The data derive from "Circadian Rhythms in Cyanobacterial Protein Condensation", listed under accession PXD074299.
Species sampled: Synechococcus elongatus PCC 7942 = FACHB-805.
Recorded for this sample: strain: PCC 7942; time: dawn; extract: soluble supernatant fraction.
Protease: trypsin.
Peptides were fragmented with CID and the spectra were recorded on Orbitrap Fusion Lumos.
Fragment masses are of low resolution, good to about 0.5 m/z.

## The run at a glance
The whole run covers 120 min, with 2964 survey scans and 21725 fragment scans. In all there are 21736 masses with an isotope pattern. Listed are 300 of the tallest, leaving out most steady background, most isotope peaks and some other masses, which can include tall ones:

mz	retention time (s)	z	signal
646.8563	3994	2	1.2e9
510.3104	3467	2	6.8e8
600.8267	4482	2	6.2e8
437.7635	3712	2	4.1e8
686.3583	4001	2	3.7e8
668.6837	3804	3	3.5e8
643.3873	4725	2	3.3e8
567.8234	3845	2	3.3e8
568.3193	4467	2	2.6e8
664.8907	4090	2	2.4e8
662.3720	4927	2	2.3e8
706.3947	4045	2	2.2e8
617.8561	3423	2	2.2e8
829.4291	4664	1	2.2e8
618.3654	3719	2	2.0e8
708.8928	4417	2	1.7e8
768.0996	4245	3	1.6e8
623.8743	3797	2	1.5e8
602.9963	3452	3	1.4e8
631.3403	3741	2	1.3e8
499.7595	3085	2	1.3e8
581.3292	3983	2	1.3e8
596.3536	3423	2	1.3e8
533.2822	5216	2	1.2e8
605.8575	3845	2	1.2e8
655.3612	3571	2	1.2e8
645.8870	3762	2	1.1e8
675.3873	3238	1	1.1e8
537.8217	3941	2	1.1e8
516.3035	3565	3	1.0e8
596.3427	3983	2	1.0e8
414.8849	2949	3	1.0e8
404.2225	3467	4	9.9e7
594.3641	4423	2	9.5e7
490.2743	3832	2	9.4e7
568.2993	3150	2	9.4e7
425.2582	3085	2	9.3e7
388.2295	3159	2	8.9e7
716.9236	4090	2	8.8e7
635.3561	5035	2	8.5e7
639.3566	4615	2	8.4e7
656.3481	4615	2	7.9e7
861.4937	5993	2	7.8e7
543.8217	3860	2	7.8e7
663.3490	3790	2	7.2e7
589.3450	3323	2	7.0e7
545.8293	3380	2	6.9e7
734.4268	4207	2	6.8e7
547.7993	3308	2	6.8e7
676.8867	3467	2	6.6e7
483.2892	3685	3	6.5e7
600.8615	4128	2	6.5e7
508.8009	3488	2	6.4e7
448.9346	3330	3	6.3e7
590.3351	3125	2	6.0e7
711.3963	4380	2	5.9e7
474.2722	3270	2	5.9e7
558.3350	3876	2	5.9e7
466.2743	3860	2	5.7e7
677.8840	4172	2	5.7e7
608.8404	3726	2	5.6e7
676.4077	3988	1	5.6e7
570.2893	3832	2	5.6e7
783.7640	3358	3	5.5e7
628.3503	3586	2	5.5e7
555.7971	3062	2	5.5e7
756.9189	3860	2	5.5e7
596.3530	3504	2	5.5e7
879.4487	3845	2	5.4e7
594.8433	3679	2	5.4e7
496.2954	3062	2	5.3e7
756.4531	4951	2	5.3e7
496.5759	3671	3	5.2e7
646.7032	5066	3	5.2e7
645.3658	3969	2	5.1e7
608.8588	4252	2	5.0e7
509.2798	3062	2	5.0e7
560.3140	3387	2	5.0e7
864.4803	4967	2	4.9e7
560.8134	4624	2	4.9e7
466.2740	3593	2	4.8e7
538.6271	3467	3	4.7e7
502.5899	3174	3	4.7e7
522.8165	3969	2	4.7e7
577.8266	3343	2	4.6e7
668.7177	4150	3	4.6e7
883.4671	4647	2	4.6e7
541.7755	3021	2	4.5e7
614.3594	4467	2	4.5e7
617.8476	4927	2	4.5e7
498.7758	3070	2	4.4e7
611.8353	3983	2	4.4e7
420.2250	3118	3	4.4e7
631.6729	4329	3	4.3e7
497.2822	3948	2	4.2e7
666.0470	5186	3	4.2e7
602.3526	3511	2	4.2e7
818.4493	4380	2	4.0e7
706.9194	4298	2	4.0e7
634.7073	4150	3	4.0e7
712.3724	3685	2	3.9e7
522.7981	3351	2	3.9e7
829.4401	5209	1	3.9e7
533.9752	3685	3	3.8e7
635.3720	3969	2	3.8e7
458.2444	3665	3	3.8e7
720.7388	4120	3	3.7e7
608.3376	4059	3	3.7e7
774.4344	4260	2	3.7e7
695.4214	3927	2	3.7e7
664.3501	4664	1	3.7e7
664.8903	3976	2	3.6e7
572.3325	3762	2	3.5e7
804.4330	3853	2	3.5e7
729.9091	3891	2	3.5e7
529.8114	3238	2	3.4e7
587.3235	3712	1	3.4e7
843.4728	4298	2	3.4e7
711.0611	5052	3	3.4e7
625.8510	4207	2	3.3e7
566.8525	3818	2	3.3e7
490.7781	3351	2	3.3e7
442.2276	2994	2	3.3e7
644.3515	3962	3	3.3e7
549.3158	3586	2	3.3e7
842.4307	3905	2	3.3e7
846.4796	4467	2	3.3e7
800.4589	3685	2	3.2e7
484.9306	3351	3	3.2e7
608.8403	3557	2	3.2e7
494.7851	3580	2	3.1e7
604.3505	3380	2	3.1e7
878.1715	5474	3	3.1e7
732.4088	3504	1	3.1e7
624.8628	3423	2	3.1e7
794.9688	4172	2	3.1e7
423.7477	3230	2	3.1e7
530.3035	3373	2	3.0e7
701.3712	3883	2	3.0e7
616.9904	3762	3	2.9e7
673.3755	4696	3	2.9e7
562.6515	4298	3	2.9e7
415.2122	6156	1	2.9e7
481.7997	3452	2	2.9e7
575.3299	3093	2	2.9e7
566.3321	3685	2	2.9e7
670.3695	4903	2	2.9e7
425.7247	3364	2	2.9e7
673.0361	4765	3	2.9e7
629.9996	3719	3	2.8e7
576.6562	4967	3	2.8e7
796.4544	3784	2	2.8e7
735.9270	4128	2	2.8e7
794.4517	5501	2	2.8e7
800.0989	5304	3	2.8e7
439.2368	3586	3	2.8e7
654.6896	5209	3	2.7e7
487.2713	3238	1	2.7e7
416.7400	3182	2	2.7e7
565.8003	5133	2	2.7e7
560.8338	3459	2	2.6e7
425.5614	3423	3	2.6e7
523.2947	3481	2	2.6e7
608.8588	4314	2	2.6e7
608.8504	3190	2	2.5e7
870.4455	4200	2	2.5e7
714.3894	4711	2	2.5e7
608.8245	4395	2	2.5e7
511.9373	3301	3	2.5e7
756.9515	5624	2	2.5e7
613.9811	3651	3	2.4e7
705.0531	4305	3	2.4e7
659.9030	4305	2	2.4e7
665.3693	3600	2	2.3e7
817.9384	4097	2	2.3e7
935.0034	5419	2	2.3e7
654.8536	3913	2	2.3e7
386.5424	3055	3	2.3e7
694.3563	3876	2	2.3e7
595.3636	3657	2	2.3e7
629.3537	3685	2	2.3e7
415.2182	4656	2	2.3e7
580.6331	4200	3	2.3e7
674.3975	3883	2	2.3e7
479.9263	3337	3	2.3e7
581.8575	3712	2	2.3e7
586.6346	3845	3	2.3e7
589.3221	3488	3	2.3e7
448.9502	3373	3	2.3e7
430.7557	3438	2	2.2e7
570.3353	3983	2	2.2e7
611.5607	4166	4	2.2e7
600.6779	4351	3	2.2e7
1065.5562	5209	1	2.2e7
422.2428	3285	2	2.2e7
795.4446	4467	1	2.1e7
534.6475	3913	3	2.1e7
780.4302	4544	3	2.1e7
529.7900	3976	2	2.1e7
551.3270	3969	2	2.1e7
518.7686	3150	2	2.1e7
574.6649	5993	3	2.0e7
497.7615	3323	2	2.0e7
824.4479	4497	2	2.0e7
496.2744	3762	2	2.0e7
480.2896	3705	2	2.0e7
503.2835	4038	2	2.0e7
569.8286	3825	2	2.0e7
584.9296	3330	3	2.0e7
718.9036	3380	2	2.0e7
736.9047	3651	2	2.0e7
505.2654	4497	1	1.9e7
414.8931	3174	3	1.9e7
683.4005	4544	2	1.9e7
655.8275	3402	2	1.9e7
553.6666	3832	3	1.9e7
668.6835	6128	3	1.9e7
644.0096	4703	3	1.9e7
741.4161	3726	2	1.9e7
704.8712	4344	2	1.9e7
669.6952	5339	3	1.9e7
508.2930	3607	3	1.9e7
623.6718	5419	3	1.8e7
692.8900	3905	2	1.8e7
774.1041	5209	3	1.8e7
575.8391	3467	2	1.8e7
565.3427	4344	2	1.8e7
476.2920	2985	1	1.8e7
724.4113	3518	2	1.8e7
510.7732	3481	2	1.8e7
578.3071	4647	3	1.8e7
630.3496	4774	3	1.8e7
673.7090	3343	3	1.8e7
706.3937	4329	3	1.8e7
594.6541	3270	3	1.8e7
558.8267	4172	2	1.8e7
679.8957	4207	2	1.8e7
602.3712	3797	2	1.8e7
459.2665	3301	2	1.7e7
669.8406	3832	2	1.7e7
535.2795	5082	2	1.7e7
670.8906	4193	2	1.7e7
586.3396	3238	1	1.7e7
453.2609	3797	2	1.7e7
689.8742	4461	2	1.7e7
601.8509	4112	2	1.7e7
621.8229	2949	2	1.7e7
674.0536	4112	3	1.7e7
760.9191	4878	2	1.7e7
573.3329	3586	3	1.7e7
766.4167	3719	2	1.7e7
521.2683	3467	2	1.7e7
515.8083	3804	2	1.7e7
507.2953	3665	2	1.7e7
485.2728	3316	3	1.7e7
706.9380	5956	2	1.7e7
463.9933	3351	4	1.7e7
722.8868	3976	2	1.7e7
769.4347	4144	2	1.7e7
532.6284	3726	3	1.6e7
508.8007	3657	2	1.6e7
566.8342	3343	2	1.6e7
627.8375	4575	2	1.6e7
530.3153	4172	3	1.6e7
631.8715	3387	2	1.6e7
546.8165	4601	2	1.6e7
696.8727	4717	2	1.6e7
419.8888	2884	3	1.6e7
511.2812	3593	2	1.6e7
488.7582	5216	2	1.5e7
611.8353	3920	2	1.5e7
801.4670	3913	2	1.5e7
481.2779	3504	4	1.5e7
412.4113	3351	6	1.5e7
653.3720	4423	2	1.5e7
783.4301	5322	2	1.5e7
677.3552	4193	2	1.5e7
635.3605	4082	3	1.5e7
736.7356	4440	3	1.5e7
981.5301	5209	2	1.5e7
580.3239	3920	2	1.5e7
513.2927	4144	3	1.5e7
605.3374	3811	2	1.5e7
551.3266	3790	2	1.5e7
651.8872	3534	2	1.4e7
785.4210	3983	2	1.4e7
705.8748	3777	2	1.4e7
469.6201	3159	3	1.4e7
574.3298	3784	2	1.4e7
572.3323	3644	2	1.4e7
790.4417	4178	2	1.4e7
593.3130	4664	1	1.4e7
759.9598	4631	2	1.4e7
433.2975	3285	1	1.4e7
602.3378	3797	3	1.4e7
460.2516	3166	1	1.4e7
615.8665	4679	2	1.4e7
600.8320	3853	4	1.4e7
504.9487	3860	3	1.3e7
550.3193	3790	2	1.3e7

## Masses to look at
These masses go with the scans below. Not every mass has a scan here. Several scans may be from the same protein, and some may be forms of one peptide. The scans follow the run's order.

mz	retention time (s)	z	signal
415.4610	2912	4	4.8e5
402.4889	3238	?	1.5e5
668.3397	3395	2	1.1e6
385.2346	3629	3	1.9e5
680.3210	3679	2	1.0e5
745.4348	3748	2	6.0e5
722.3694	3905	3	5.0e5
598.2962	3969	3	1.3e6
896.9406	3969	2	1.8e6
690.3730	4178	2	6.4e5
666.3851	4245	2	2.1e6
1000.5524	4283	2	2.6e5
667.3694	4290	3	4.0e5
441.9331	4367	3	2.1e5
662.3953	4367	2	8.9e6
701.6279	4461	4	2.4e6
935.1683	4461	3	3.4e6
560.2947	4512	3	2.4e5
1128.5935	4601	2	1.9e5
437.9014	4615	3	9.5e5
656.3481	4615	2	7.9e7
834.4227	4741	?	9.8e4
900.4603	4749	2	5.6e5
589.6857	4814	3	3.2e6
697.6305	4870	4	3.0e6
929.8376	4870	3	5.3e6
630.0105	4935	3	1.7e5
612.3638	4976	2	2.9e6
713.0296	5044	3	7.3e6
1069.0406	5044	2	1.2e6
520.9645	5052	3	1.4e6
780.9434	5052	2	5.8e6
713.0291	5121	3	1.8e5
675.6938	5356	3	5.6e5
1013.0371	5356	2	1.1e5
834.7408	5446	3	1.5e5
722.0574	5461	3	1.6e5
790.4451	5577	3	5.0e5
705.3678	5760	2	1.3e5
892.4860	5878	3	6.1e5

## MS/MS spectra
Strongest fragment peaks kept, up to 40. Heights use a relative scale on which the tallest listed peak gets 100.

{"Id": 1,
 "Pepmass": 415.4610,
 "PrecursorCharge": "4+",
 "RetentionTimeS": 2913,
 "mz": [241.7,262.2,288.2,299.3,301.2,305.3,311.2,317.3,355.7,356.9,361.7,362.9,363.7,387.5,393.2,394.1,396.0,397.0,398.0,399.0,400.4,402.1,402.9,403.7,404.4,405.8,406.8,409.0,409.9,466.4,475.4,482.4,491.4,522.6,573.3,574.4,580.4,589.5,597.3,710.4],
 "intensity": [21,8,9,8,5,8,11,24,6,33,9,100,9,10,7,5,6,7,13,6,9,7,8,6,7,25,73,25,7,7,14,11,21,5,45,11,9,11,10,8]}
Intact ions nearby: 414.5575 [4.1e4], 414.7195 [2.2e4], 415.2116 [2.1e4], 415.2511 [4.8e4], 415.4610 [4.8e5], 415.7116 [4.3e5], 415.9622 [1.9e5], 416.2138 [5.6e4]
Peptide matches:
- (+229.16)-EVDHHSQN(+0.98)GHLR: confident, 99%
Identified fragments: y9+++ or y6++ 362.9 | y7++ 406.8 | b3 573.3 | y8+++ 317.3 | y4++ 241.7 | y8++ 475.4 | b8++ 589.5 | b3 isotope 574.4 | y4 482.4 | y5 597.3 | y2 288.2 | y5++ 299.3 | b4 710.4

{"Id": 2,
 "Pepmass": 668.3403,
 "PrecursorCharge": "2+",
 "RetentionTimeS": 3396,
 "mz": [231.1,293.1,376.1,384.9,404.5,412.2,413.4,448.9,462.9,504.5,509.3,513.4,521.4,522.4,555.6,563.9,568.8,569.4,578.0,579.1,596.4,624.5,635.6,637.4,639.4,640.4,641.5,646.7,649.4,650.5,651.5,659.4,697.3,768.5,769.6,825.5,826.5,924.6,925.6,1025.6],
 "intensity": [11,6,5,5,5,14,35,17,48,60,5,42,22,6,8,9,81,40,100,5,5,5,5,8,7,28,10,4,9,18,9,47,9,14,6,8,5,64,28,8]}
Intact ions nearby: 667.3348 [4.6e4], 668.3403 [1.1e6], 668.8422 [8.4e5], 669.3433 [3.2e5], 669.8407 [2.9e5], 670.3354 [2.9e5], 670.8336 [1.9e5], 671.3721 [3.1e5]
Peptide matches:
- (+229.16)-AHASTAGVTEY: confident, 99%
Identified fragments: b10++ 578.0 | b8 924.6 | b8++ 462.9 | p-H2O++ 659.4 | b9++ 513.4 | b7++ 413.4 | b8 isotope 925.6 | y3 412.2 | b6 768.5 | b5 697.3 | b9 1025.6 | b7 825.5 | y6 639.4 | b6 isotope 769.6 | y2-H2O 293.1 | b4 596.4 | b7 isotope 826.5 | b3 509.3 | b6++ 384.9

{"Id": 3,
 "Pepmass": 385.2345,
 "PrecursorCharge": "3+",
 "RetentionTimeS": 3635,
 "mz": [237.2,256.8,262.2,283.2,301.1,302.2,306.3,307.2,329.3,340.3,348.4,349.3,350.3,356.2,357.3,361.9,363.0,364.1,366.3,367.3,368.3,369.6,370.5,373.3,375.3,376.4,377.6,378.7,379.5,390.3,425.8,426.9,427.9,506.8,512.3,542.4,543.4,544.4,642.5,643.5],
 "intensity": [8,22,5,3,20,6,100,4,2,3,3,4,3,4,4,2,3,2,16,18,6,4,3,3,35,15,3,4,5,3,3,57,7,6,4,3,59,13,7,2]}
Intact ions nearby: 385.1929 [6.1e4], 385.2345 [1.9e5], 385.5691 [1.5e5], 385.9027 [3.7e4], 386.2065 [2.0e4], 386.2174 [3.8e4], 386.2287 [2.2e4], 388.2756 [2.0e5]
Peptide matches:
- (+229.16)-VVDVHISR: confident, 99%
Identified fragments: y5++ 306.3 | b3 543.4 | y3 375.3 | y4++ 256.8 | b3 isotope 544.4 | b4 642.5 | y2 262.2 | y3-H2O 357.3 | y4 512.3 | b5++ 390.3 | b4 isotope 643.5 | b1 329.3

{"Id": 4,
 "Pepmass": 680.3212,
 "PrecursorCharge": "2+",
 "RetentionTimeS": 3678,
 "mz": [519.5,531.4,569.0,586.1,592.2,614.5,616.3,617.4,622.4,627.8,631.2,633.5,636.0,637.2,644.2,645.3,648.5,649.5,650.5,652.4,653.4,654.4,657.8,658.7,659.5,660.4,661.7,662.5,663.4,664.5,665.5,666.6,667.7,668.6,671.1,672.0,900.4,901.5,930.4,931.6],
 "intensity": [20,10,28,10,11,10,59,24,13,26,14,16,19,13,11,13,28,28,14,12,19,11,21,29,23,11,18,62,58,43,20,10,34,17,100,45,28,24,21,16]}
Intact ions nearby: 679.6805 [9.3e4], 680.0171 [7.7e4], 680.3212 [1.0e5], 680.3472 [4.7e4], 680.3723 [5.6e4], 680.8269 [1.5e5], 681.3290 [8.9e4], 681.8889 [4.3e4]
Peptide matches: not identified

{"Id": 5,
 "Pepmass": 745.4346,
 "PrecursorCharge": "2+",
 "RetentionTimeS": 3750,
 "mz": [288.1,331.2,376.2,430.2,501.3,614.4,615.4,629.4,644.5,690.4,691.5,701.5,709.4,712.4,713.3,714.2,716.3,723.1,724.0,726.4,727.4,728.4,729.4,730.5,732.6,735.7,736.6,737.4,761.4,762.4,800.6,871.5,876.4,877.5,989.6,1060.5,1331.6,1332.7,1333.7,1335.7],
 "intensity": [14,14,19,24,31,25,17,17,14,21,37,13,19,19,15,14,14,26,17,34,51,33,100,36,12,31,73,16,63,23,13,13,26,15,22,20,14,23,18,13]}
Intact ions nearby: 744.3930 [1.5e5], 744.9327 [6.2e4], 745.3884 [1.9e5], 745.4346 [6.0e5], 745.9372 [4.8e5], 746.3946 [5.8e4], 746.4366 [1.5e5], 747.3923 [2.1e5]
Peptide matches:
- (+229.16)-TVALDAANEK(+229.16): confident, 99%
Identified fragments: b5 729.4 | p-H2O++ 736.6 | y5 761.4 | b5 isotope 730.5 | b3 501.3 | y6 876.4 | b4 614.4 | b2 430.2 | y5 isotope 762.4 | y7 989.6 | y4 690.4 | y8 1060.5 | y1 376.2 | p-NH3++ 737.4 | y6 isotope 877.5 | b1 331.2 | b6 800.6 | b7 871.5

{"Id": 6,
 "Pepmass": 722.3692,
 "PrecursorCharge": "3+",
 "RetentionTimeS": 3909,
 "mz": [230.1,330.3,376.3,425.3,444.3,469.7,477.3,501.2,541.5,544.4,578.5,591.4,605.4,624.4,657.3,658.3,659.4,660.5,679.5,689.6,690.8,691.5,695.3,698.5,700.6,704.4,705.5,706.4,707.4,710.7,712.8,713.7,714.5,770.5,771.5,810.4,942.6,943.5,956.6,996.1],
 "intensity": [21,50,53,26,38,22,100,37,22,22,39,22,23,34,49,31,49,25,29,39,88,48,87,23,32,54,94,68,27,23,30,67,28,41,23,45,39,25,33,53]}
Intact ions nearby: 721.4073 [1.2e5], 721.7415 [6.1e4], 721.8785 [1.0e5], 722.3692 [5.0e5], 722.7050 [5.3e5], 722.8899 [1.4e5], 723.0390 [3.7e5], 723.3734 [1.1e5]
Peptide matches:
- (+229.16)-AGADIISVQAEAC(+47.98)PHLHR: probable, 85%
Identified fragments: b17++ 996.1 | a2 330.3 | y5 659.4 | b5 657.3 | y6 810.4 | b6 770.5 | b10++ 578.5 | b8 956.6 | y3 425.3 | y5 isotope 660.5 | y12++ 698.5 | y10++ 605.4 | b6 isotope 771.5 | y9++ or y14+++ 541.5 | b4 544.4

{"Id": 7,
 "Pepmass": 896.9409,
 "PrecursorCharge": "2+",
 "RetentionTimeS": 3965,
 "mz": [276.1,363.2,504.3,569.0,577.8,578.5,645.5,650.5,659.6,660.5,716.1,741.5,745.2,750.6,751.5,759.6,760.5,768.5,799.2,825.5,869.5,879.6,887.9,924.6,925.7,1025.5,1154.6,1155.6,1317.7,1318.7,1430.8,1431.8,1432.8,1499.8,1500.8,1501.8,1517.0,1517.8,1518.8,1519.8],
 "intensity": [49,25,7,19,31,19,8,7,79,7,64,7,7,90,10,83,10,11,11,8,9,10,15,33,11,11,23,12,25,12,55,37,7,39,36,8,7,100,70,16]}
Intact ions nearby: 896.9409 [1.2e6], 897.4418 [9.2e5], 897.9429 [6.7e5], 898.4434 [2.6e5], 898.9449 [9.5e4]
Against scan 2, the neutral mass is about 457.20 Da heavier. Recurring here: scan 2's b6, b7, b8 and b10++. Shifted by that mass: scan 2's b5 to 1154.6 (b10 here), y3 to 869.5 (y7 here).
Peptide matches:
- (+229.16)-AHASTAGVTEYLSPC(+57.02): confident, 99%
Identified fragments: b13 1517.8 | b6-H2O or b13-H2O++ 750.6 | b13++ 759.6 | b11++ 659.6 | b13 isotope 1518.8 | b12++ 716.1 | b12 1430.8 | y2 276.1 | b13-H2O 1499.8 | b12 isotope 1431.8 | b13-H2O isotope 1500.8 | b8 924.6 | b10++ 577.8 | y3 363.2 | b11 1317.7 | b10 1154.6 | b10-H2O++ 569.0 | b4-H2O 578.5 | p-H2O++ 887.9 | b10 isotope 1155.6 | b11 isotope 1318.7 | b6 768.5 | b8 isotope 925.7 | y9 1025.5 | b14-H2O++ 799.2 | y7 869.5 | b7 825.5 | b11-H2O++ 650.5

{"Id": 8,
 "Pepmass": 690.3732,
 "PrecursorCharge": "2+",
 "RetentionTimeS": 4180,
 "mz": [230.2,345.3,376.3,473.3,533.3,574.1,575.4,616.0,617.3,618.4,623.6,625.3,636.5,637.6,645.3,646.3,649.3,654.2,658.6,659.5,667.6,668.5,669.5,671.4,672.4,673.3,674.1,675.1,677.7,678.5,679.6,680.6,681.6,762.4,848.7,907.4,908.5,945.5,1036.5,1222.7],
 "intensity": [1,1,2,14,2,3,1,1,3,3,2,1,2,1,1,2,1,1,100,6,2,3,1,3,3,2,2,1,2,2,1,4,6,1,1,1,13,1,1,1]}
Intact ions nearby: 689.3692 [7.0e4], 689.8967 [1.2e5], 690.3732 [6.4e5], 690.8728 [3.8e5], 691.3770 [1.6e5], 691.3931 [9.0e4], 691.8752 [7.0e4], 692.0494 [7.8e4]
Peptide matches:
- (+229.16)-DSGELTLM(+15.99)LR: probable, 90%
Identified fragments: b7++ 473.3 | p-H2O++ 681.6 | b4 618.4

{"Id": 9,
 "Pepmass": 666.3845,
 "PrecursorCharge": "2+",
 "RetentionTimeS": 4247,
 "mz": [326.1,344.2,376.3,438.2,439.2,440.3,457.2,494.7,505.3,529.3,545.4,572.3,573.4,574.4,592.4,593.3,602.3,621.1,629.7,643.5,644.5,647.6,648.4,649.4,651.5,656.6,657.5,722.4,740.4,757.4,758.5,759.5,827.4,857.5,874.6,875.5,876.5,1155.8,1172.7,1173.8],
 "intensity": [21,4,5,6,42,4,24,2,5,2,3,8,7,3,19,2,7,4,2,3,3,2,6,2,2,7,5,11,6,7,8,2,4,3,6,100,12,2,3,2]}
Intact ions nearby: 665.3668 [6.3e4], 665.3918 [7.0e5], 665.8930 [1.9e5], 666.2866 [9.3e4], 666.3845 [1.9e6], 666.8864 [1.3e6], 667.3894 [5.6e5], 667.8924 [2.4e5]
Peptide matches:
- (+42.01)-TVTLPSVSEK(+229.16): confident, 99%
Identified fragments: y6 875.5 | b4-H2O 439.2 | b4 457.2 | b3-H2O 326.1 | y3 592.4 | y6 isotope 876.5 | b7-H2O 722.4 | y6++ 438.2 | b7 740.4 | y2 505.3 | y1 376.3 | b3 344.2 | b8 827.4 | b4-H2O isotope 440.3 | y8++ 545.4 | y6-H2O 857.5 | y7++ 494.7 | y3 isotope 593.3

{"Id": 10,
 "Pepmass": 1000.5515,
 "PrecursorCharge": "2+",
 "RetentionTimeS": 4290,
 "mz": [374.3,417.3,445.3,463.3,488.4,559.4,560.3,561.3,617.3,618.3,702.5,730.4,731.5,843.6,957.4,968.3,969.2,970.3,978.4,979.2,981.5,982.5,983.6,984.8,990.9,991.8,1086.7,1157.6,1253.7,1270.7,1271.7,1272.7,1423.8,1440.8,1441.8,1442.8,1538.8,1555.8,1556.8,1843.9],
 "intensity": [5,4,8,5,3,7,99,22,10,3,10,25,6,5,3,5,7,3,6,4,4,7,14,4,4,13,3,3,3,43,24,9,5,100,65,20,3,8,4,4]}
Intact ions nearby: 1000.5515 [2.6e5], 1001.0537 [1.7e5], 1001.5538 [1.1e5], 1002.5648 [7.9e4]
Peptide matches:
- (+229.16)-SGAN(+0.98)GIPSSGVIQINSIR: probable, 90%
Identified fragments: y14 1440.8 | b4 560.3 | y14 isotope 1441.8 | y12 1270.7 | b6 or y6 730.4 | y12 isotope 1271.7 | b4 isotope 561.3 | b9-H2O 983.6 | p-H2O++ 991.8 | a6 702.5 | b5 617.3 | y15 1555.8 | b3 445.3 | y9-NH3 982.5 | y14-NH3 1423.8 | y7 843.6 | b2 374.3 | b9-H2O isotope 984.8 | y15 isotope 1556.8 | y9-H2O 981.5 | a3 417.3 | b11 1157.6 | b5 isotope 618.3 | y10 1086.7 | y15-NH3 1538.8

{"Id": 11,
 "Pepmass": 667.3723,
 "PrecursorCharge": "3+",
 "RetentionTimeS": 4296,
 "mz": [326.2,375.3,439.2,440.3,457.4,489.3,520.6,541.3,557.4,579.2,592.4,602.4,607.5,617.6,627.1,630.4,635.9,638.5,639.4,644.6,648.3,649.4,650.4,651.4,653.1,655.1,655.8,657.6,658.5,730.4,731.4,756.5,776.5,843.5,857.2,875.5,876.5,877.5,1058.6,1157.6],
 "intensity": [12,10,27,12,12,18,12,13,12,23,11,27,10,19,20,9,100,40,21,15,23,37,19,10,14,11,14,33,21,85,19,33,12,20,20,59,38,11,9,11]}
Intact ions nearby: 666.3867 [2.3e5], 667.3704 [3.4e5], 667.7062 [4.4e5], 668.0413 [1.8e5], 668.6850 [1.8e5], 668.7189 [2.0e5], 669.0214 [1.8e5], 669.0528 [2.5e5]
Peptide matches:
- (+229.16)-SGAN(+0.98)GIPSSGVIQINSIR: likely, 80%
Identified fragments: y12++ or b12++ 635.9 | y6 or b6 730.4 | b14++ 756.5 | y5 602.4 | b11++ 579.2 | b16++ 857.2 | y7 843.5 | y4 489.3 | b11 1157.6 | y3 375.3 | b10 1058.6

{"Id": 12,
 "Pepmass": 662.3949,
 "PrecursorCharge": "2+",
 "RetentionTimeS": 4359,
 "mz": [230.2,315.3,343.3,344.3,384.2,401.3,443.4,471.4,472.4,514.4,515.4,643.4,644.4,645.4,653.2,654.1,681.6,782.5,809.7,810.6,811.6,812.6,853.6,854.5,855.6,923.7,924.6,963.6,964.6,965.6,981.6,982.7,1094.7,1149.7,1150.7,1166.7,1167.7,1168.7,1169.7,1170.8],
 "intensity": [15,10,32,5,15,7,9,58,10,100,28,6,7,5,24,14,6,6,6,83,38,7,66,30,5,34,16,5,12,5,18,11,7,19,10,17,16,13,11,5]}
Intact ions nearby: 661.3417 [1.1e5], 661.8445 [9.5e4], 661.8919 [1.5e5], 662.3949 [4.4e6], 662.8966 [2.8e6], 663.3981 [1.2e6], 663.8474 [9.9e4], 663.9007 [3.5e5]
Peptide matches:
- (+229.16)-LQPLELPER: confident, 99%
Identified fragments: y4 514.4 | b5 810.6 | y7 853.6 | b2 471.4 | b5 isotope 811.6 | b6 923.7 | b1 343.3 | y7 isotope 854.5 | y4 isotope 515.4 | b8 1149.7 | y8 981.6 | b6 isotope 924.6 | y3-NH3 384.2 | y8-NH3 964.6 | y8 isotope 982.7 | b8 isotope 1150.7 | b2 isotope 472.4 | a1 315.3 | a2 443.4 | y3 401.3 | a5 782.5 | b4 681.6 | y5 643.4 | y8-H2O 963.6 | y8-NH3 isotope 965.6

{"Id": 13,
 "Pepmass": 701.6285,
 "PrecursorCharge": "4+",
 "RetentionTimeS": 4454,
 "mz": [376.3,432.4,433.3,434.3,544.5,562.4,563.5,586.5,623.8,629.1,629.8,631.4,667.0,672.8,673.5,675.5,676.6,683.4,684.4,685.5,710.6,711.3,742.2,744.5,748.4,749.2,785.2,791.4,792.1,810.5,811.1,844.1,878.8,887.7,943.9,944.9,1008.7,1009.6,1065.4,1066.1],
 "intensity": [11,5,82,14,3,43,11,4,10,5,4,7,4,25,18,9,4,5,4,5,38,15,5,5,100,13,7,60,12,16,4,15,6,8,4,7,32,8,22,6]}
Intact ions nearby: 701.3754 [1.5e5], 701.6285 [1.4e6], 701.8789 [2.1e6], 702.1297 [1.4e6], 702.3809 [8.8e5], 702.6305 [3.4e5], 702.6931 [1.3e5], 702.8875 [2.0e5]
Peptide matches:
- (+229.16)-VGVASEM(+15.99)SHISTGGGASLELLEGK(+229.16): probable, 90%
Identified fragments: y2 433.3 | y3 562.4 | b19++ 1008.7 | b20++ 1065.4 | b16++ 844.1 | y2 isotope 434.3 | y3 isotope 563.5 | y1 376.3 | y4 675.5 | b17++ 887.7 | y4 isotope 676.6

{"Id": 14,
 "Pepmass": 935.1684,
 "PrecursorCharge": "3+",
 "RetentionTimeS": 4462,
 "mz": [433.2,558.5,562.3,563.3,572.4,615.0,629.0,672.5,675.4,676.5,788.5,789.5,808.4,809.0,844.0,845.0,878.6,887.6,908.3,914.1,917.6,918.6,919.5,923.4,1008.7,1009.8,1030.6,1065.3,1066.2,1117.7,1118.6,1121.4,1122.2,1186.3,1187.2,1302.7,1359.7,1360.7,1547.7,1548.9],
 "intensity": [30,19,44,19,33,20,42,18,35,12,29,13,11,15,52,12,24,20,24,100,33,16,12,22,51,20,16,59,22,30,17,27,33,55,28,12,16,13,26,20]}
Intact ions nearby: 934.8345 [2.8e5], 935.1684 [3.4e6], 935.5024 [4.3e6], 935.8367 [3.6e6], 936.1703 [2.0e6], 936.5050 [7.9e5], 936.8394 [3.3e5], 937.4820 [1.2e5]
Same neutral mass as scan 13, at another charge and at about the same time. The peaks in common include that scan's b16++, b17++, b19++, b20++, y2, y3 and y4.
Peptide matches:
- (+229.16)-VGVASEM(+15.99)SHISTGGGASLELLEGK(+229.16): confident, 99%
Identified fragments: b20++ 1065.3 | b22++ 1186.3 | b16++ 844.0 | b19++ 1008.7 | y3 562.3 | b10++ or y17+++ 629.0 | y4 675.4 | y6 917.6 | b9++ 572.4 | y8 1117.7 | y2 433.2 | y5 788.5 | b21++ 1121.4 | y14 1547.7 | b17-H2O++ 878.6 | b17++ 887.6 | y14 isotope 1548.9 | y3 isotope 563.3 | b11++ 672.5 | y8 isotope 1118.6 | y6 isotope 918.6 | y12 1359.7 | y7 1030.6 | y12 isotope 1360.7 | y5 isotope 789.5 | y4 isotope 676.5 | y11 1302.7 | b15++ 808.4

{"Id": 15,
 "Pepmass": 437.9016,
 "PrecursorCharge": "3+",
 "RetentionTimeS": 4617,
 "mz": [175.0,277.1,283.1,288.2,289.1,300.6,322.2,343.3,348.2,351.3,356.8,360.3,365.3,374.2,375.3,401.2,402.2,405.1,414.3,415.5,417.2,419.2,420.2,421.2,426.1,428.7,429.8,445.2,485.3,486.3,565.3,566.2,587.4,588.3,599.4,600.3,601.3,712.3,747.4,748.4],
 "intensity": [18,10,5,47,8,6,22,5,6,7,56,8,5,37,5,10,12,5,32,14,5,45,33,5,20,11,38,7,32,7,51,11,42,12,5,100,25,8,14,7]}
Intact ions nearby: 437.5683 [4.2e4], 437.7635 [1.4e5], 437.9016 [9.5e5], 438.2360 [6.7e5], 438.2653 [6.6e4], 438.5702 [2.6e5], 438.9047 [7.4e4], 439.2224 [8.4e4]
Peptide matches:
- (+229.16)-LAADFENFR: confident, 99%
Identified fragments: b4 600.3 | y5++ 356.8 | y4 565.3 | y3-NH3 419.2 | b6-H2O++ 429.8 | b5++ 374.2 | b2 or y6++ 414.3 | b3 or y8++ 485.3 | b4 isotope 601.3 | y2 322.2 | y1 175.0 | b5 747.4 | y4 isotope 566.2 | y5 712.3 | b5 isotope 748.4 | b4++ 300.6 | y4++ 283.1 | b1 343.3 | b5-H2O++ 365.3

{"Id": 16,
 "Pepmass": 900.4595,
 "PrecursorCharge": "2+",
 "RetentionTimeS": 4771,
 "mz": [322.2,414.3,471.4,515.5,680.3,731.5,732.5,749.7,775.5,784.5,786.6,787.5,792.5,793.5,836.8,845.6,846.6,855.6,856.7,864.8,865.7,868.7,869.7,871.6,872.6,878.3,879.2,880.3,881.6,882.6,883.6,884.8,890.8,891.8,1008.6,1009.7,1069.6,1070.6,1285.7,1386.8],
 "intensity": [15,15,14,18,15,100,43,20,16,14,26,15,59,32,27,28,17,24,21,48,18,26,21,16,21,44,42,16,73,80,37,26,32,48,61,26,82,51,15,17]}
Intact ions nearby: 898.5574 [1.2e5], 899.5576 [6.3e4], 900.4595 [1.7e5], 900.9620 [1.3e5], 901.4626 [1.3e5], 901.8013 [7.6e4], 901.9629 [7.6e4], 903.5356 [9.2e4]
Peptide matches:
- (+229.16)-ALTTDNYPPFEFR: confident, 99%
Identified fragments: b5 731.5 | y8 1069.6 | b7 1008.6 | y6 792.5 | y8 isotope 1070.6 | p-H2O++ 891.8 | b5 isotope 732.5 | y6 isotope 793.5 | b6 845.6 | b7 isotope 1009.7 | b3 515.5 | y11 1386.8 | b6 isotope 846.6 | y6-NH3 775.5 | y2 322.2 | b2 414.3 | y10 1285.7

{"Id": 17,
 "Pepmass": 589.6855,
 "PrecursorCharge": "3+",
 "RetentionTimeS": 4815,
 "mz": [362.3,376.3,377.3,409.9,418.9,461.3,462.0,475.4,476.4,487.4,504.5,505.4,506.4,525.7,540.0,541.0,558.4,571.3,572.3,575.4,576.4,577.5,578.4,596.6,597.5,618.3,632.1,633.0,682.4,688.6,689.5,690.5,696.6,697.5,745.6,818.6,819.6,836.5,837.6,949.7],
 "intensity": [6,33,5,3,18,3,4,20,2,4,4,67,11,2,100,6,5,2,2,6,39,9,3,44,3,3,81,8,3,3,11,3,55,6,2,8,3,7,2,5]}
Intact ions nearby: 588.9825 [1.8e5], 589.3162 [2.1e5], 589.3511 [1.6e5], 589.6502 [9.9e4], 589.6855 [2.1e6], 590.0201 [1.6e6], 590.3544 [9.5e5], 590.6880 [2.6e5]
Peptide matches:
- (+229.16)-HLDQLIELAEK(+229.16): confident, 99%
Identified fragments: b7++ 540.0 | b9++ 632.1 | y2 505.4 | b10++ 696.6 | b8++ 596.6 | y3 576.4 | y1 376.3 | b6++ 475.4 | b5++ 418.9 | y2 isotope 506.4 | y4 689.5 | y5 818.6 | b5 836.5 | b4++ 362.3 | y1 isotope 377.3 | b6 949.7 | y3-H2O 558.4 | y2-H2O 487.4 | y4 isotope 690.5 | b5 isotope 837.6

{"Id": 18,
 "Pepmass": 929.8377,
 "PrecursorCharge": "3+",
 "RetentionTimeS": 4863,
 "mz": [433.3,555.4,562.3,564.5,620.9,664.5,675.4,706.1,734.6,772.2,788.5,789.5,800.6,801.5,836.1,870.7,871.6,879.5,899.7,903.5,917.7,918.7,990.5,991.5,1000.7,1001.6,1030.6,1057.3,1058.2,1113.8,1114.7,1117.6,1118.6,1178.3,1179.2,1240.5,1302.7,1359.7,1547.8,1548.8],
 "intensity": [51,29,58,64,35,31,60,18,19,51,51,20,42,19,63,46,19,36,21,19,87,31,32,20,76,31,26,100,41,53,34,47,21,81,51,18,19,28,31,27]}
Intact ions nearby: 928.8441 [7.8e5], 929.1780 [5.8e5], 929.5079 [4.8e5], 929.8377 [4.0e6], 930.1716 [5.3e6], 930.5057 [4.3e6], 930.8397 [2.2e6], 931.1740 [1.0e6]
Compared with scan 14, this peptide measures about 15.99 Da lighter. Recurring here: that scan's y3, y4, y5, y7, y8, y11, y12 and y14. Moved by the same mass, divided by the ion's charge: scan 14's b9++ to 564.5, b11++ to 664.5, b15++ to 800.6, b16++ to 836.1, b17++ to 879.5.
Peptide matches:
- (+229.16)-VGVASEMSHISTGGGASLELLEGK(+229.16): confident, 99%
Identified fragments: b20++ 1057.3 | b22++ 1178.3 | b19++ 1000.7 | b9++ 564.5 | b16++ 836.1 | y4 675.4 | y3 562.3 | b21++ 1113.8 | y5 788.5 | y2 433.3 | y8 1117.6 | b15++ 800.6 | b17++ 879.5 | b10++ 620.9 | b8 990.5 | y14 1547.8 | b11++ 664.5 | b9-H2O++ 555.4 | y12 1359.7 | y14 isotope 1548.8 | y7 1030.6 | y8 isotope 1118.6 | y16++ 899.7 | y5 isotope 789.5 | b8 isotope 991.5 | y11 1302.7 | b13-H2O++ 734.6 | b7 903.5 | b12-H2O++ 706.1 | b10 1240.5

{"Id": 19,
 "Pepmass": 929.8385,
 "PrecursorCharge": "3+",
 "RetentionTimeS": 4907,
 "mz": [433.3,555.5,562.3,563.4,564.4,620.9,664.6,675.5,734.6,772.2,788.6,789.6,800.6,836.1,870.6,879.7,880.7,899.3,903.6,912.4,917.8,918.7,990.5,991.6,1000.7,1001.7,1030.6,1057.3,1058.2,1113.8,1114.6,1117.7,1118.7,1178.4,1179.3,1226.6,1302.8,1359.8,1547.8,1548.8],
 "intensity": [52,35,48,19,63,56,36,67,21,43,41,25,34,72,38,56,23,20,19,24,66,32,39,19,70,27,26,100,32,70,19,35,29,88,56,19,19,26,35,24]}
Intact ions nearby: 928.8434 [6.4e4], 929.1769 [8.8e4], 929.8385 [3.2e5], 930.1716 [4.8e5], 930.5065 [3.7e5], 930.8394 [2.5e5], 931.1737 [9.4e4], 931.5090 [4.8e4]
Same precursor as scan 18. Shared peaks include scan 18's y4, y5, y7, y8, y11, y12, y14 and y16++.
Peptide matches:
- (+229.16)-VGVASEMSHISTGGGASLELLEGK(+229.16): confident, 99%
Identified fragments: b20++ 1057.3 | b22++ 1178.4 | b16++ 836.1 | b21++ 1113.8 | b19++ 1000.7 | y4 675.5 | b9++ 564.4 | b17++ 879.7 | b10++ 620.9 | y2 433.3 | y3 562.3 | b14++ 772.2 | y5 788.6 | b8 990.5 | b17-H2O++ 870.6 | b11++ 664.6 | y8 1117.7 | y14 1547.8 | b15++ 800.6 | y8 isotope 1118.7 | y7 1030.6 | y12 1359.8 | y5 isotope 789.6 | y14 isotope 1548.8 | b13-H2O++ 734.6 | y16++ 899.3 | b7 903.6 | y3 isotope 563.4 | b8 isotope 991.6 | y11 1302.8

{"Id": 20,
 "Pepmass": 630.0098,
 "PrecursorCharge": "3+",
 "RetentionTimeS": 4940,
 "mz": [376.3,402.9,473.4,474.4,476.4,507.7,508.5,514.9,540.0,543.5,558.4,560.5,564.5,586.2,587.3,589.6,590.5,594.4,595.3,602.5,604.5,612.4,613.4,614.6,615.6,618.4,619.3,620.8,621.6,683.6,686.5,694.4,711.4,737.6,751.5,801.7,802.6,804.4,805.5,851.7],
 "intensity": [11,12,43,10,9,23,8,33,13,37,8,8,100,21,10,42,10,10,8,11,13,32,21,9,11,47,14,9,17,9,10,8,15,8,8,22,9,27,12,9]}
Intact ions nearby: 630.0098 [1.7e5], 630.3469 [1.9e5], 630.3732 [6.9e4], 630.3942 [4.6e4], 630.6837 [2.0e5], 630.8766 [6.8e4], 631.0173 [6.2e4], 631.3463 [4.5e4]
Peptide matches:
- NATPDLVVLDVM(+15.99)MPK(+229.16): probable, 90%
- NATPDLVVLDVMM(+15.99)PK(+229.16): unlikely, 5%
Positional isomers that this scan does not fully resolve.
Identified fragments under the best match: y2 473.4 | y8++ 589.6 | b6 612.4 | y12++ 801.7 | b7 711.4 | y3 604.5 | y7++ 540.0 | y1 376.3 | y2 isotope 474.4 | b6-H2O 594.4 | b11-H2O++ 560.5 | y4 751.5

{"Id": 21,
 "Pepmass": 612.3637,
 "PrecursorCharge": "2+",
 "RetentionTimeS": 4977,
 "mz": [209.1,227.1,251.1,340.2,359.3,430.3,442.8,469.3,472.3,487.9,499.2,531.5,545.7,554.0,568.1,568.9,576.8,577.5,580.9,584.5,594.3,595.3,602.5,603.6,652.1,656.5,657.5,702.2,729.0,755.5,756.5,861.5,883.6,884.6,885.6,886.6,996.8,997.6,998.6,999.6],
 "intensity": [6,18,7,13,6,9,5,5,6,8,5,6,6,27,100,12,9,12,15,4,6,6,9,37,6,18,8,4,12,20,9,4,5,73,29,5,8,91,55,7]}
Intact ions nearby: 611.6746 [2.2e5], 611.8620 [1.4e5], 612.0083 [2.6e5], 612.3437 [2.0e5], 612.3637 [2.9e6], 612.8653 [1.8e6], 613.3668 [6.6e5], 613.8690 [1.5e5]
Peptide matches:
- (+229.16)-LEALVELHA: confident, 99%
Identified fragments: b8++ 568.1 | b7 997.6 | b6 884.6 | b7 isotope 998.6 | p-H2O++ 603.6 | b6 isotope 885.6 | b5 755.5 | y2 227.1 | b4 656.5 | y3 340.2 | b5 isotope 756.5 | b4 isotope 657.5 | y2-H2O 209.1 | b2 472.3 | y4 469.3

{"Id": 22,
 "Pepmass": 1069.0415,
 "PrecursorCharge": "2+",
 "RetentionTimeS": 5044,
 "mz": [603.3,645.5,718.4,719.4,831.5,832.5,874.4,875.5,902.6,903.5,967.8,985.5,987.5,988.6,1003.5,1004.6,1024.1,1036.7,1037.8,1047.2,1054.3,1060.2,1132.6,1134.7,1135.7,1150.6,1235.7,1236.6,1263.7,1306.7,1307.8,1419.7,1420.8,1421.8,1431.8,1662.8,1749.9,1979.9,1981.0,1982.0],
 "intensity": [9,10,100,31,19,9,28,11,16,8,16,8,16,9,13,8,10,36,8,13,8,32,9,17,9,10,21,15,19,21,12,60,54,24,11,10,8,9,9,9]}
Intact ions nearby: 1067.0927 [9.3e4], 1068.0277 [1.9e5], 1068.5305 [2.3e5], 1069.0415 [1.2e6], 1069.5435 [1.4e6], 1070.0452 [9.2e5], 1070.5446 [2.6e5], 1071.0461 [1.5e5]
Peptide matches:
- (+229.16)-SASGADLATFITQGYYSR: confident, 99%
Identified fragments: b6 718.4 | y12 1419.7 | y12 isotope 1420.8 | p-H2O++ 1060.2 | b6 isotope 719.4 | y7 874.4 | y11 1306.7 | y10 1235.7 | b7 831.5 | b11 1263.7 | y9 1134.7 | y8 987.5 | b8 902.6 | y10 isotope 1236.6 | b9 1003.5 | y11 isotope 1307.8 | b10 1150.6 | y5 645.5 | y15 1662.8 | y8 isotope 988.6 | b7 isotope 832.5 | b5 603.3 | b10-H2O 1132.6 | y9 isotope 1135.7 | b9-H2O 985.5 | b8 isotope 903.5 | b9 isotope 1004.6 | y16 1749.9

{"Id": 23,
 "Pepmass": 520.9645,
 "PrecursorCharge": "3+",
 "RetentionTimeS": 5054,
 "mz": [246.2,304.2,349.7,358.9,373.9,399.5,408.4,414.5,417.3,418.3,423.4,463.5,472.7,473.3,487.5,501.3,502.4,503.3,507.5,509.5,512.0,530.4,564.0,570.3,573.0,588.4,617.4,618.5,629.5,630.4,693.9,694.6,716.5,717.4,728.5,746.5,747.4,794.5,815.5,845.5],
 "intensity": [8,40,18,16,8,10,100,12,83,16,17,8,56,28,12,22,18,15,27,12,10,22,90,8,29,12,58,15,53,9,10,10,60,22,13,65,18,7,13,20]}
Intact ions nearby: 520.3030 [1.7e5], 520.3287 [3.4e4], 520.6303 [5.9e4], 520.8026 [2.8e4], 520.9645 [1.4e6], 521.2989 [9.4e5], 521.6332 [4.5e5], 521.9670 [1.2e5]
Peptide matches:
- (+229.16)-ASLSQVESLLER: confident, 99%
Identified fragments: b6++ 408.4 | b9-H2O++ 564.0 | y3 417.3 | y6 746.5 | b5 716.5 | y5 617.4 | b7++ 472.7 | b10++ 629.5 | y2 304.2 | b9++ 573.0 | b8-H2O++ 507.5 | b5 isotope 717.4 | y4 530.4 | b3 501.3 | y7 845.5 | y6 isotope 747.4 | y7++ 423.4 | y3 isotope 418.3 | y5 isotope 618.5 | b6 815.5 | y8++ 487.5 | b4 588.4 | b6-H2O++ 399.5 | b11++ 693.9 | y6++ 373.9

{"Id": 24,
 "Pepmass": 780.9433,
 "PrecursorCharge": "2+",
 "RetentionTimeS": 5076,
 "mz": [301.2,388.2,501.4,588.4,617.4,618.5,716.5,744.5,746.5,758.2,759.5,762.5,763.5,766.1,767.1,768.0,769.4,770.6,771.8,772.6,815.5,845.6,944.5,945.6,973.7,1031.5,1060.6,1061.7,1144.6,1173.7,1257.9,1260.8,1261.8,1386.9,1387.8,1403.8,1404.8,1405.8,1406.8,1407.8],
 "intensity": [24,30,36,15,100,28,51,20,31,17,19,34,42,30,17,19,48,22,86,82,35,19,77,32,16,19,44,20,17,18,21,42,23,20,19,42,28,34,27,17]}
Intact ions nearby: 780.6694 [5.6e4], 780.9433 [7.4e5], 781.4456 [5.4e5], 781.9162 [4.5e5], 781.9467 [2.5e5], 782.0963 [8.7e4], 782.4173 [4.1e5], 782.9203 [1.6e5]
Same neutral mass as scan 23, at another charge and at about the same time. The peaks in common include that scan's b3, b4, b5, b6, y5, y6 and y7.
Peptide matches:
- (+229.16)-ASLSQVESLLER: confident, 99%
Identified fragments: y5 617.4 | p-H2O++ 771.8 | b7 944.5 | b5 716.5 | y9 1060.6 | y11 1260.8 | b3 501.4 | b6 815.5 | b7 isotope 945.6 | y6 746.5 | b2 388.2 | y5 isotope 618.5 | b1 301.2 | y11 isotope 1261.8 | b10 1257.9 | b11 1386.9 | y9 isotope 1061.7 | y7 845.6 | b8 1031.5 | b11 isotope 1387.8 | y10 1173.7 | b9 1144.6 | y8 973.7 | b4 588.4

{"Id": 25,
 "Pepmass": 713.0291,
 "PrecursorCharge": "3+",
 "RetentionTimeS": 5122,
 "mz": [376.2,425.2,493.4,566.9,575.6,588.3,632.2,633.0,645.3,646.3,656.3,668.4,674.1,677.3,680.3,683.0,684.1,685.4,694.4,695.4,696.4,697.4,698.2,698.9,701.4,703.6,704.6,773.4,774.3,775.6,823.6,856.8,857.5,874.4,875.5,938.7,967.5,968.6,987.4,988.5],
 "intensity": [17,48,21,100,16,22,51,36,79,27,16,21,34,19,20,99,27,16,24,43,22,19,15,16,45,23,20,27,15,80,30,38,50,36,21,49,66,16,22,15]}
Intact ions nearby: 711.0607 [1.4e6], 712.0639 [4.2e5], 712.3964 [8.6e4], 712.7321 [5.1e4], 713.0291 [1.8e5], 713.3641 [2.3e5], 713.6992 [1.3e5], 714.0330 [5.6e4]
The same neutral mass as scan 22, in a different charge state. Recurring here: scan 22's y5, y7 and y8.
Peptide matches:
- (+229.16)-SASGADLATFITQGYYSR: probable, 90%
Identified fragments: b10-H2O++ 566.9 | b12++ 683.0 | b14++ 775.6 | y5 645.3 | b11++ 632.2 | b16++ 938.7 | y3 425.2 | b15++ 856.8 | y7 874.4 | b12-H2O++ 674.1 | y6 773.4 | y5 isotope 646.3 | y8 987.4 | y4 588.3 | b9-H2O++ 493.4 | y6 isotope 774.3 | y8 isotope 988.5

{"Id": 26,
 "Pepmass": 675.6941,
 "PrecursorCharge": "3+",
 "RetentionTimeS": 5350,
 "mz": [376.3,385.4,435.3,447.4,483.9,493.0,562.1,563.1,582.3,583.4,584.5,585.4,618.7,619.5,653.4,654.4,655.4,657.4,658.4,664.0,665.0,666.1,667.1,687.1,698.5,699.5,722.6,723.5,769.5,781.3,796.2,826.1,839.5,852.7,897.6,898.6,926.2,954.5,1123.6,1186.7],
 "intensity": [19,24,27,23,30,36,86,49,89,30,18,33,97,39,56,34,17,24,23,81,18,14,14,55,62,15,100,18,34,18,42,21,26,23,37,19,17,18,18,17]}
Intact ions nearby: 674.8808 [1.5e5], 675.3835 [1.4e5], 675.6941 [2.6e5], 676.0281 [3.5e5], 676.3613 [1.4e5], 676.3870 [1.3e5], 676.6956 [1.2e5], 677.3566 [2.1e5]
Peptide matches:
- (+229.16)-ELLLAQSSDWAFIM(+15.99)R: confident, 99%
Identified fragments: b11++ 722.6 | y4 582.3 | b4 698.5 | y5 653.4 | b10++ 687.1 | b12++ 796.2 | b6 897.6 | b7++ 493.0 | b5 769.5 | b3 585.4 | b7-H2O++ 483.9 | y4 isotope 583.4 | y3 435.3 | y6 839.5 | b5++ 385.4 | b13++ 852.7 | b6 isotope 898.6 | y7 954.5 | b9 1186.7 | b14++ 926.2 | b4 isotope 699.5

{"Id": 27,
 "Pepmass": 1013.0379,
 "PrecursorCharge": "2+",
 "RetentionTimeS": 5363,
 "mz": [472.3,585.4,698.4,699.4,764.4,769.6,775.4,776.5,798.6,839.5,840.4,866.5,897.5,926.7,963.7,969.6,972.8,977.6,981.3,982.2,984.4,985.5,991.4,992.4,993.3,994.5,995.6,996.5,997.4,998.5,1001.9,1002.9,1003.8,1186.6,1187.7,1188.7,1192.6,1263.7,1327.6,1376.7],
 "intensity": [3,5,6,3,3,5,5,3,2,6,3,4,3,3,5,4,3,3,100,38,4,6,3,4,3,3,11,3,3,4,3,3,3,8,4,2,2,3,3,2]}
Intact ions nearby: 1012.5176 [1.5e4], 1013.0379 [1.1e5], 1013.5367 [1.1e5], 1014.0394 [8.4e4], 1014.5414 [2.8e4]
The same neutral mass as scan 26, in a different charge state and at about the same time. The peaks in common include that scan's b3, b4, b5, b6, b9 and y6.
Peptide matches:
- (+229.16)-ELLLAQSSDWAFIM(+15.99)R: probable, 90%
Identified fragments: b9 1186.6 | b4 698.4 | y6 839.5 | b3 585.4 | b5 769.6 | b9 isotope 1187.7 | b6 897.5 | y11 1327.6 | b2 472.3 | y6 isotope 840.4

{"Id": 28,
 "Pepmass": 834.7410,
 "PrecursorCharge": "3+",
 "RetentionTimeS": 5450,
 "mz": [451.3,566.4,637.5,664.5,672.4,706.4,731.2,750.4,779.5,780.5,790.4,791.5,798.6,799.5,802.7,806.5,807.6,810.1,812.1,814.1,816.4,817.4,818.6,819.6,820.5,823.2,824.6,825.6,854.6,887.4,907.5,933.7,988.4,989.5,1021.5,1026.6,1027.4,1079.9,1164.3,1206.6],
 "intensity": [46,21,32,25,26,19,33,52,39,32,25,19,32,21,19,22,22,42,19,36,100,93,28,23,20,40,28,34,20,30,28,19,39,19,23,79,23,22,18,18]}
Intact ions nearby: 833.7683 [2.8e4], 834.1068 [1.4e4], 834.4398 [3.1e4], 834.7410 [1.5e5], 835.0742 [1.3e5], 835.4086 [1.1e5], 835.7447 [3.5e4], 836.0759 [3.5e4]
Peptide matches:
- (+229.16)-TWFDQNQFSMTHLADYLR: confident, 99%
Identified fragments: b15++ 1026.6 | y6 750.4 | y3 451.3 | y8 988.4 | b4 779.5 | y5 637.5 | y13++ 798.6 | y7 887.4 | b5 907.5 | b3 664.5 | b6 1021.5 | y4 566.4 | b13++ 933.7 | y8 isotope 989.5 | y10 1206.6

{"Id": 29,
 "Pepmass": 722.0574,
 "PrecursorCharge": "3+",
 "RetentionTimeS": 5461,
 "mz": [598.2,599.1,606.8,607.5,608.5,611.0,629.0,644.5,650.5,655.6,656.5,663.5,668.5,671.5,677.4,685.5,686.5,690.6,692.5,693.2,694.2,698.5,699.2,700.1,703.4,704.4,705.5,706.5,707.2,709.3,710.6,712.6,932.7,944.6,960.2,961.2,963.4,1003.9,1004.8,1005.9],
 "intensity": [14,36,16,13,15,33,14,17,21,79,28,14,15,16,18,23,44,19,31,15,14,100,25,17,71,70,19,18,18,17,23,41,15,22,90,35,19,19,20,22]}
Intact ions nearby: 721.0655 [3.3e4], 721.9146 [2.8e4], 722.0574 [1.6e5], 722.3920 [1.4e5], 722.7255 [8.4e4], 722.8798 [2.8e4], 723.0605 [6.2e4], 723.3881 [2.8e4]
Peptide matches:
- (+229.16)-ASLSQVESLLERFNDRA: possible, 60%
Identified fragments: b15++ 960.2 | y10++ 611.0 | b16+++ 692.5 | b7 944.6 | y16++ 932.7

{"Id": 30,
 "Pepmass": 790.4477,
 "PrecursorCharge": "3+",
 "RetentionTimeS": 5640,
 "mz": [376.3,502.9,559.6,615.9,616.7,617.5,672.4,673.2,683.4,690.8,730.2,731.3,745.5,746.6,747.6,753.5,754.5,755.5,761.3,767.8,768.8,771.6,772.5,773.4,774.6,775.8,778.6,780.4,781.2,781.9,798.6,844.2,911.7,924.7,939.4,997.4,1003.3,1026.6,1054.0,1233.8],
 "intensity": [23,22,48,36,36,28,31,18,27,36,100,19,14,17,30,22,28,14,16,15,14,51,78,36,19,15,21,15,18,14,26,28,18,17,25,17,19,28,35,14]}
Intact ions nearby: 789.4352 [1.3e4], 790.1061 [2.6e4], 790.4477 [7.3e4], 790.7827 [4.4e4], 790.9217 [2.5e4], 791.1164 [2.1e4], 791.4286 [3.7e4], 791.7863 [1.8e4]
Peptide matches:
- (+229.16)-EQHPLGLILIDIDC(+57.02)FK(+229.16): confident, 99%
Identified fragments: b11++ 730.2 | b8++ 559.6 | b9++ 615.9 | b10++ 672.4 | b13++ 844.2 | y6 1026.6 | y3 683.4 | y4 798.6 | y1 376.3 | b7++ 502.9 | y5 911.7 | y4-H2O 780.4

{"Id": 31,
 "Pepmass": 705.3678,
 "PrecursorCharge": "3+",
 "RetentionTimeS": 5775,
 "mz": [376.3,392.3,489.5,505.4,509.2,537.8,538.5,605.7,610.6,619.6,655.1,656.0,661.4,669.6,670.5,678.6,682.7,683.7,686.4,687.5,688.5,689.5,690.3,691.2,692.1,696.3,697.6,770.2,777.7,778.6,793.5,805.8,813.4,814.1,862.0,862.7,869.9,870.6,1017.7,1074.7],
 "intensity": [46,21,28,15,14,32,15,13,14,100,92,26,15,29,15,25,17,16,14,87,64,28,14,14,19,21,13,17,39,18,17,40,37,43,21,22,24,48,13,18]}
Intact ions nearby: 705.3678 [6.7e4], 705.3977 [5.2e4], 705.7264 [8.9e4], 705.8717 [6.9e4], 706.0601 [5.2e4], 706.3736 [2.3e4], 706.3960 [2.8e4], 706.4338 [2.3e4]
Peptide matches: not identified

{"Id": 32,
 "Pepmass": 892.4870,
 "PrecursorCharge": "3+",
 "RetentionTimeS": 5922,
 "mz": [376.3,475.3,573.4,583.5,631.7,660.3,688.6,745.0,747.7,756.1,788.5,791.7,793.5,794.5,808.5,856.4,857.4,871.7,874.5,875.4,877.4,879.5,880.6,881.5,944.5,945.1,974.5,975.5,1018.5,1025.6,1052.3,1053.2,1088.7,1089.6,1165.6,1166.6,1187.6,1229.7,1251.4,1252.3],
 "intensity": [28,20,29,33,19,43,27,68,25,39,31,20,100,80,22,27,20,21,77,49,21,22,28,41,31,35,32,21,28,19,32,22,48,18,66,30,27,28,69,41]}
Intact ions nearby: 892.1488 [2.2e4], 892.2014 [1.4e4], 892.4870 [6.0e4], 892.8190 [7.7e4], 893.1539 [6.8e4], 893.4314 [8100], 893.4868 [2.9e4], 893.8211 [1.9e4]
Peptide matches:
- (+229.16)-LDATYPQFPLLVNWQSGELVR: confident, 99%
Identified fragments: b5 793.5 | b20++ 1251.4 | b11++ 745.0 | b8 1165.6 | y9 1088.7 | y6 660.3 | y13++ 756.1 | y8 974.5 | b16++ 1052.3 | y7 788.5 | b14++ 944.5 | b8 isotope 1166.6 | y5 573.4 | b7 1018.5 | y10 1187.6 | b10++ 688.6 | y8 isotope 975.5 | y9 isotope 1089.6

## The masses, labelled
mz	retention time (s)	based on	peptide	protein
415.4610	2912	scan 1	(+229.16)-EVDHHSQN(+0.98)GHLR	Uncharacterized protein (Q31M00)
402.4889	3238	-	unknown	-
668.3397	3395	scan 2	(+229.16)-AHASTAGVTEY	pgk
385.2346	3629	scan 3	(+229.16)-VVDVHISR	Probable transcriptional regulator ycf27 (Q31N86)
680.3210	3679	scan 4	unknown	-
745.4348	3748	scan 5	(+229.16)-TVALDAANEK(+229.16)	Diguanylate cyclase with GAF sensor (Q31LE3)
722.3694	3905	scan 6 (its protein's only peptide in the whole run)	(+229.16)-AGADIISVQAEAC(+47.98)PHLHR	rpe (rests on one peptide)
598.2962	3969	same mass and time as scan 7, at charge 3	(+229.16)-AHASTAGVTEYLSPC(+57.02)	pgk
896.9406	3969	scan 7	(+229.16)-AHASTAGVTEYLSPC(+57.02)	pgk
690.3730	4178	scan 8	(+229.16)-DSGELTLM(+15.99)LR	Extracellular solute-binding protein, family 3 (Q31S61)
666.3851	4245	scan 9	(+42.01)-TVTLPSVSEK(+229.16)	Alanine-glyoxylate aminotransferase (Q31L79)
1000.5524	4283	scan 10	(+229.16)-SGAN(+0.98)GIPSSGVIQINSIR	Probable transcriptional regulator ycf27 (Q31N86)
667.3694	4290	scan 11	(+229.16)-SGAN(+0.98)GIPSSGVIQINSIR (uncertain)	Probable transcriptional regulator ycf27 (Q31N86), if the peptide is right
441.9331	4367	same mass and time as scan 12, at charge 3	(+229.16)-LQPLELPER	Alanine-glyoxylate aminotransferase (Q31L79)
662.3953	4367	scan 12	(+229.16)-LQPLELPER	Alanine-glyoxylate aminotransferase (Q31L79)
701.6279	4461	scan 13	(+229.16)-VGVASEM(+15.99)SHISTGGGASLELLEGK(+229.16)	pgk
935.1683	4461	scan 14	(+229.16)-VGVASEM(+15.99)SHISTGGGASLELLEGK(+229.16)	pgk
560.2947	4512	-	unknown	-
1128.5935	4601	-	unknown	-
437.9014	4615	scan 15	(+229.16)-LAADFENFR	grpE
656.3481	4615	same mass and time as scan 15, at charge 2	(+229.16)-LAADFENFR	grpE
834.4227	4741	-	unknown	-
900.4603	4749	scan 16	(+229.16)-ALTTDNYPPFEFR	Extracellular solute-binding protein, family 3 (Q31S61)
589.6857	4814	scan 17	(+229.16)-HLDQLIELAEK(+229.16)	Uncharacterized protein (Q31M00)
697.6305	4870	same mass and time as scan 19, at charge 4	(+229.16)-VGVASEMSHISTGGGASLELLEGK(+229.16)	pgk
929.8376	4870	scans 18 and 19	(+229.16)-VGVASEMSHISTGGGASLELLEGK(+229.16)	pgk
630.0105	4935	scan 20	NATPDLVVLDVM(+15.99)MPK(+229.16) (site uncertain)	Probable transcriptional regulator ycf27 (Q31N86)
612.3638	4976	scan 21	(+229.16)-LEALVELHA	HAD-superfamily hydrolase subfamily IA, variant 3 (Q31M04)
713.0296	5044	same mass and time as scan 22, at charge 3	(+229.16)-SASGADLATFITQGYYSR	HAD-superfamily hydrolase subfamily IA, variant 3 (Q31M04)
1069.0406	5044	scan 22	(+229.16)-SASGADLATFITQGYYSR	HAD-superfamily hydrolase subfamily IA, variant 3 (Q31M04)
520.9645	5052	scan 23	(+229.16)-ASLSQVESLLER	Glutaredoxin 2 (Q31N54)
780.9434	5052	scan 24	(+229.16)-ASLSQVESLLER	Glutaredoxin 2 (Q31N54)
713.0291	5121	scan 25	(+229.16)-SASGADLATFITQGYYSR	HAD-superfamily hydrolase subfamily IA, variant 3 (Q31M04)
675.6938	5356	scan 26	(+229.16)-ELLLAQSSDWAFIM(+15.99)R	Uncharacterized protein (Q31M00)
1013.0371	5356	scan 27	(+229.16)-ELLLAQSSDWAFIM(+15.99)R	Uncharacterized protein (Q31M00)
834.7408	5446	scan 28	(+229.16)-TWFDQNQFSMTHLADYLR	Uncharacterized protein (Q31M00)
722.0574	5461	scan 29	(+229.16)-ASLSQVESLLERFNDRA (uncertain)	Glutaredoxin 2 (Q31N54), if the peptide is right
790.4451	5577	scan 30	(+229.16)-EQHPLGLILIDIDC(+57.02)FK(+229.16)	Diguanylate cyclase with GAF sensor (Q31LE3)
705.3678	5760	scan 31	unknown	-
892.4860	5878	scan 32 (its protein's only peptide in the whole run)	(+229.16)-LDATYPQFPLLVNWQSGELVR	DUF1817 domain-containing protein (Q31P83) (rests on one peptide)

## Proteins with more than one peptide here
- Scans 1, 17, 26, 27 and 28: 4 peptides of Uncharacterized protein (Synpcc7942_1889, Q31M00). These scans cover residues 82-104, 375-392 and 458-472 of its 531 residues.
- Scans 2, 7, 13, 14, 18 and 19: 3 peptides of Phosphoglycerate kinase (pgk, Q31P73). These scans cover residues 156-170 and 367-390 of its 402 residues.
- Scans 3, 10 and 20: 3 peptides of Probable transcriptional regulator ycf27 (Synpcc7942_1453, Q31N86). These scans cover residues 47-61, 126-143 and 201-208 of its 244 residues. Scan 11 may belong here too.
- Scans 5 and 30: 2 peptides of Diguanylate cyclase with GAF sensor (Synpcc7942_2096, Q31LE3). These scans cover residues 284-293 and 519-534 of its 664 residues.
- Scans 8 and 16: 2 peptides of Extracellular solute-binding protein, family 3 (Synpcc7942_0076, Q31S61). These scans cover residues 30-42 and 237-246 of its 253 residues.
- Scans 9 and 12: 2 peptides of Alanine-glyoxylate aminotransferase (Synpcc7942_2160, Q31L79). These scans cover residues 2-11 and 16-24 of its 384 residues.
- Scans 21, 22 and 25: 2 peptides of HAD-superfamily hydrolase subfamily IA, variant 3 (Synpcc7942_1885, Q31M04). These scans cover residues 191-208 and 244-252 of its 255 residues.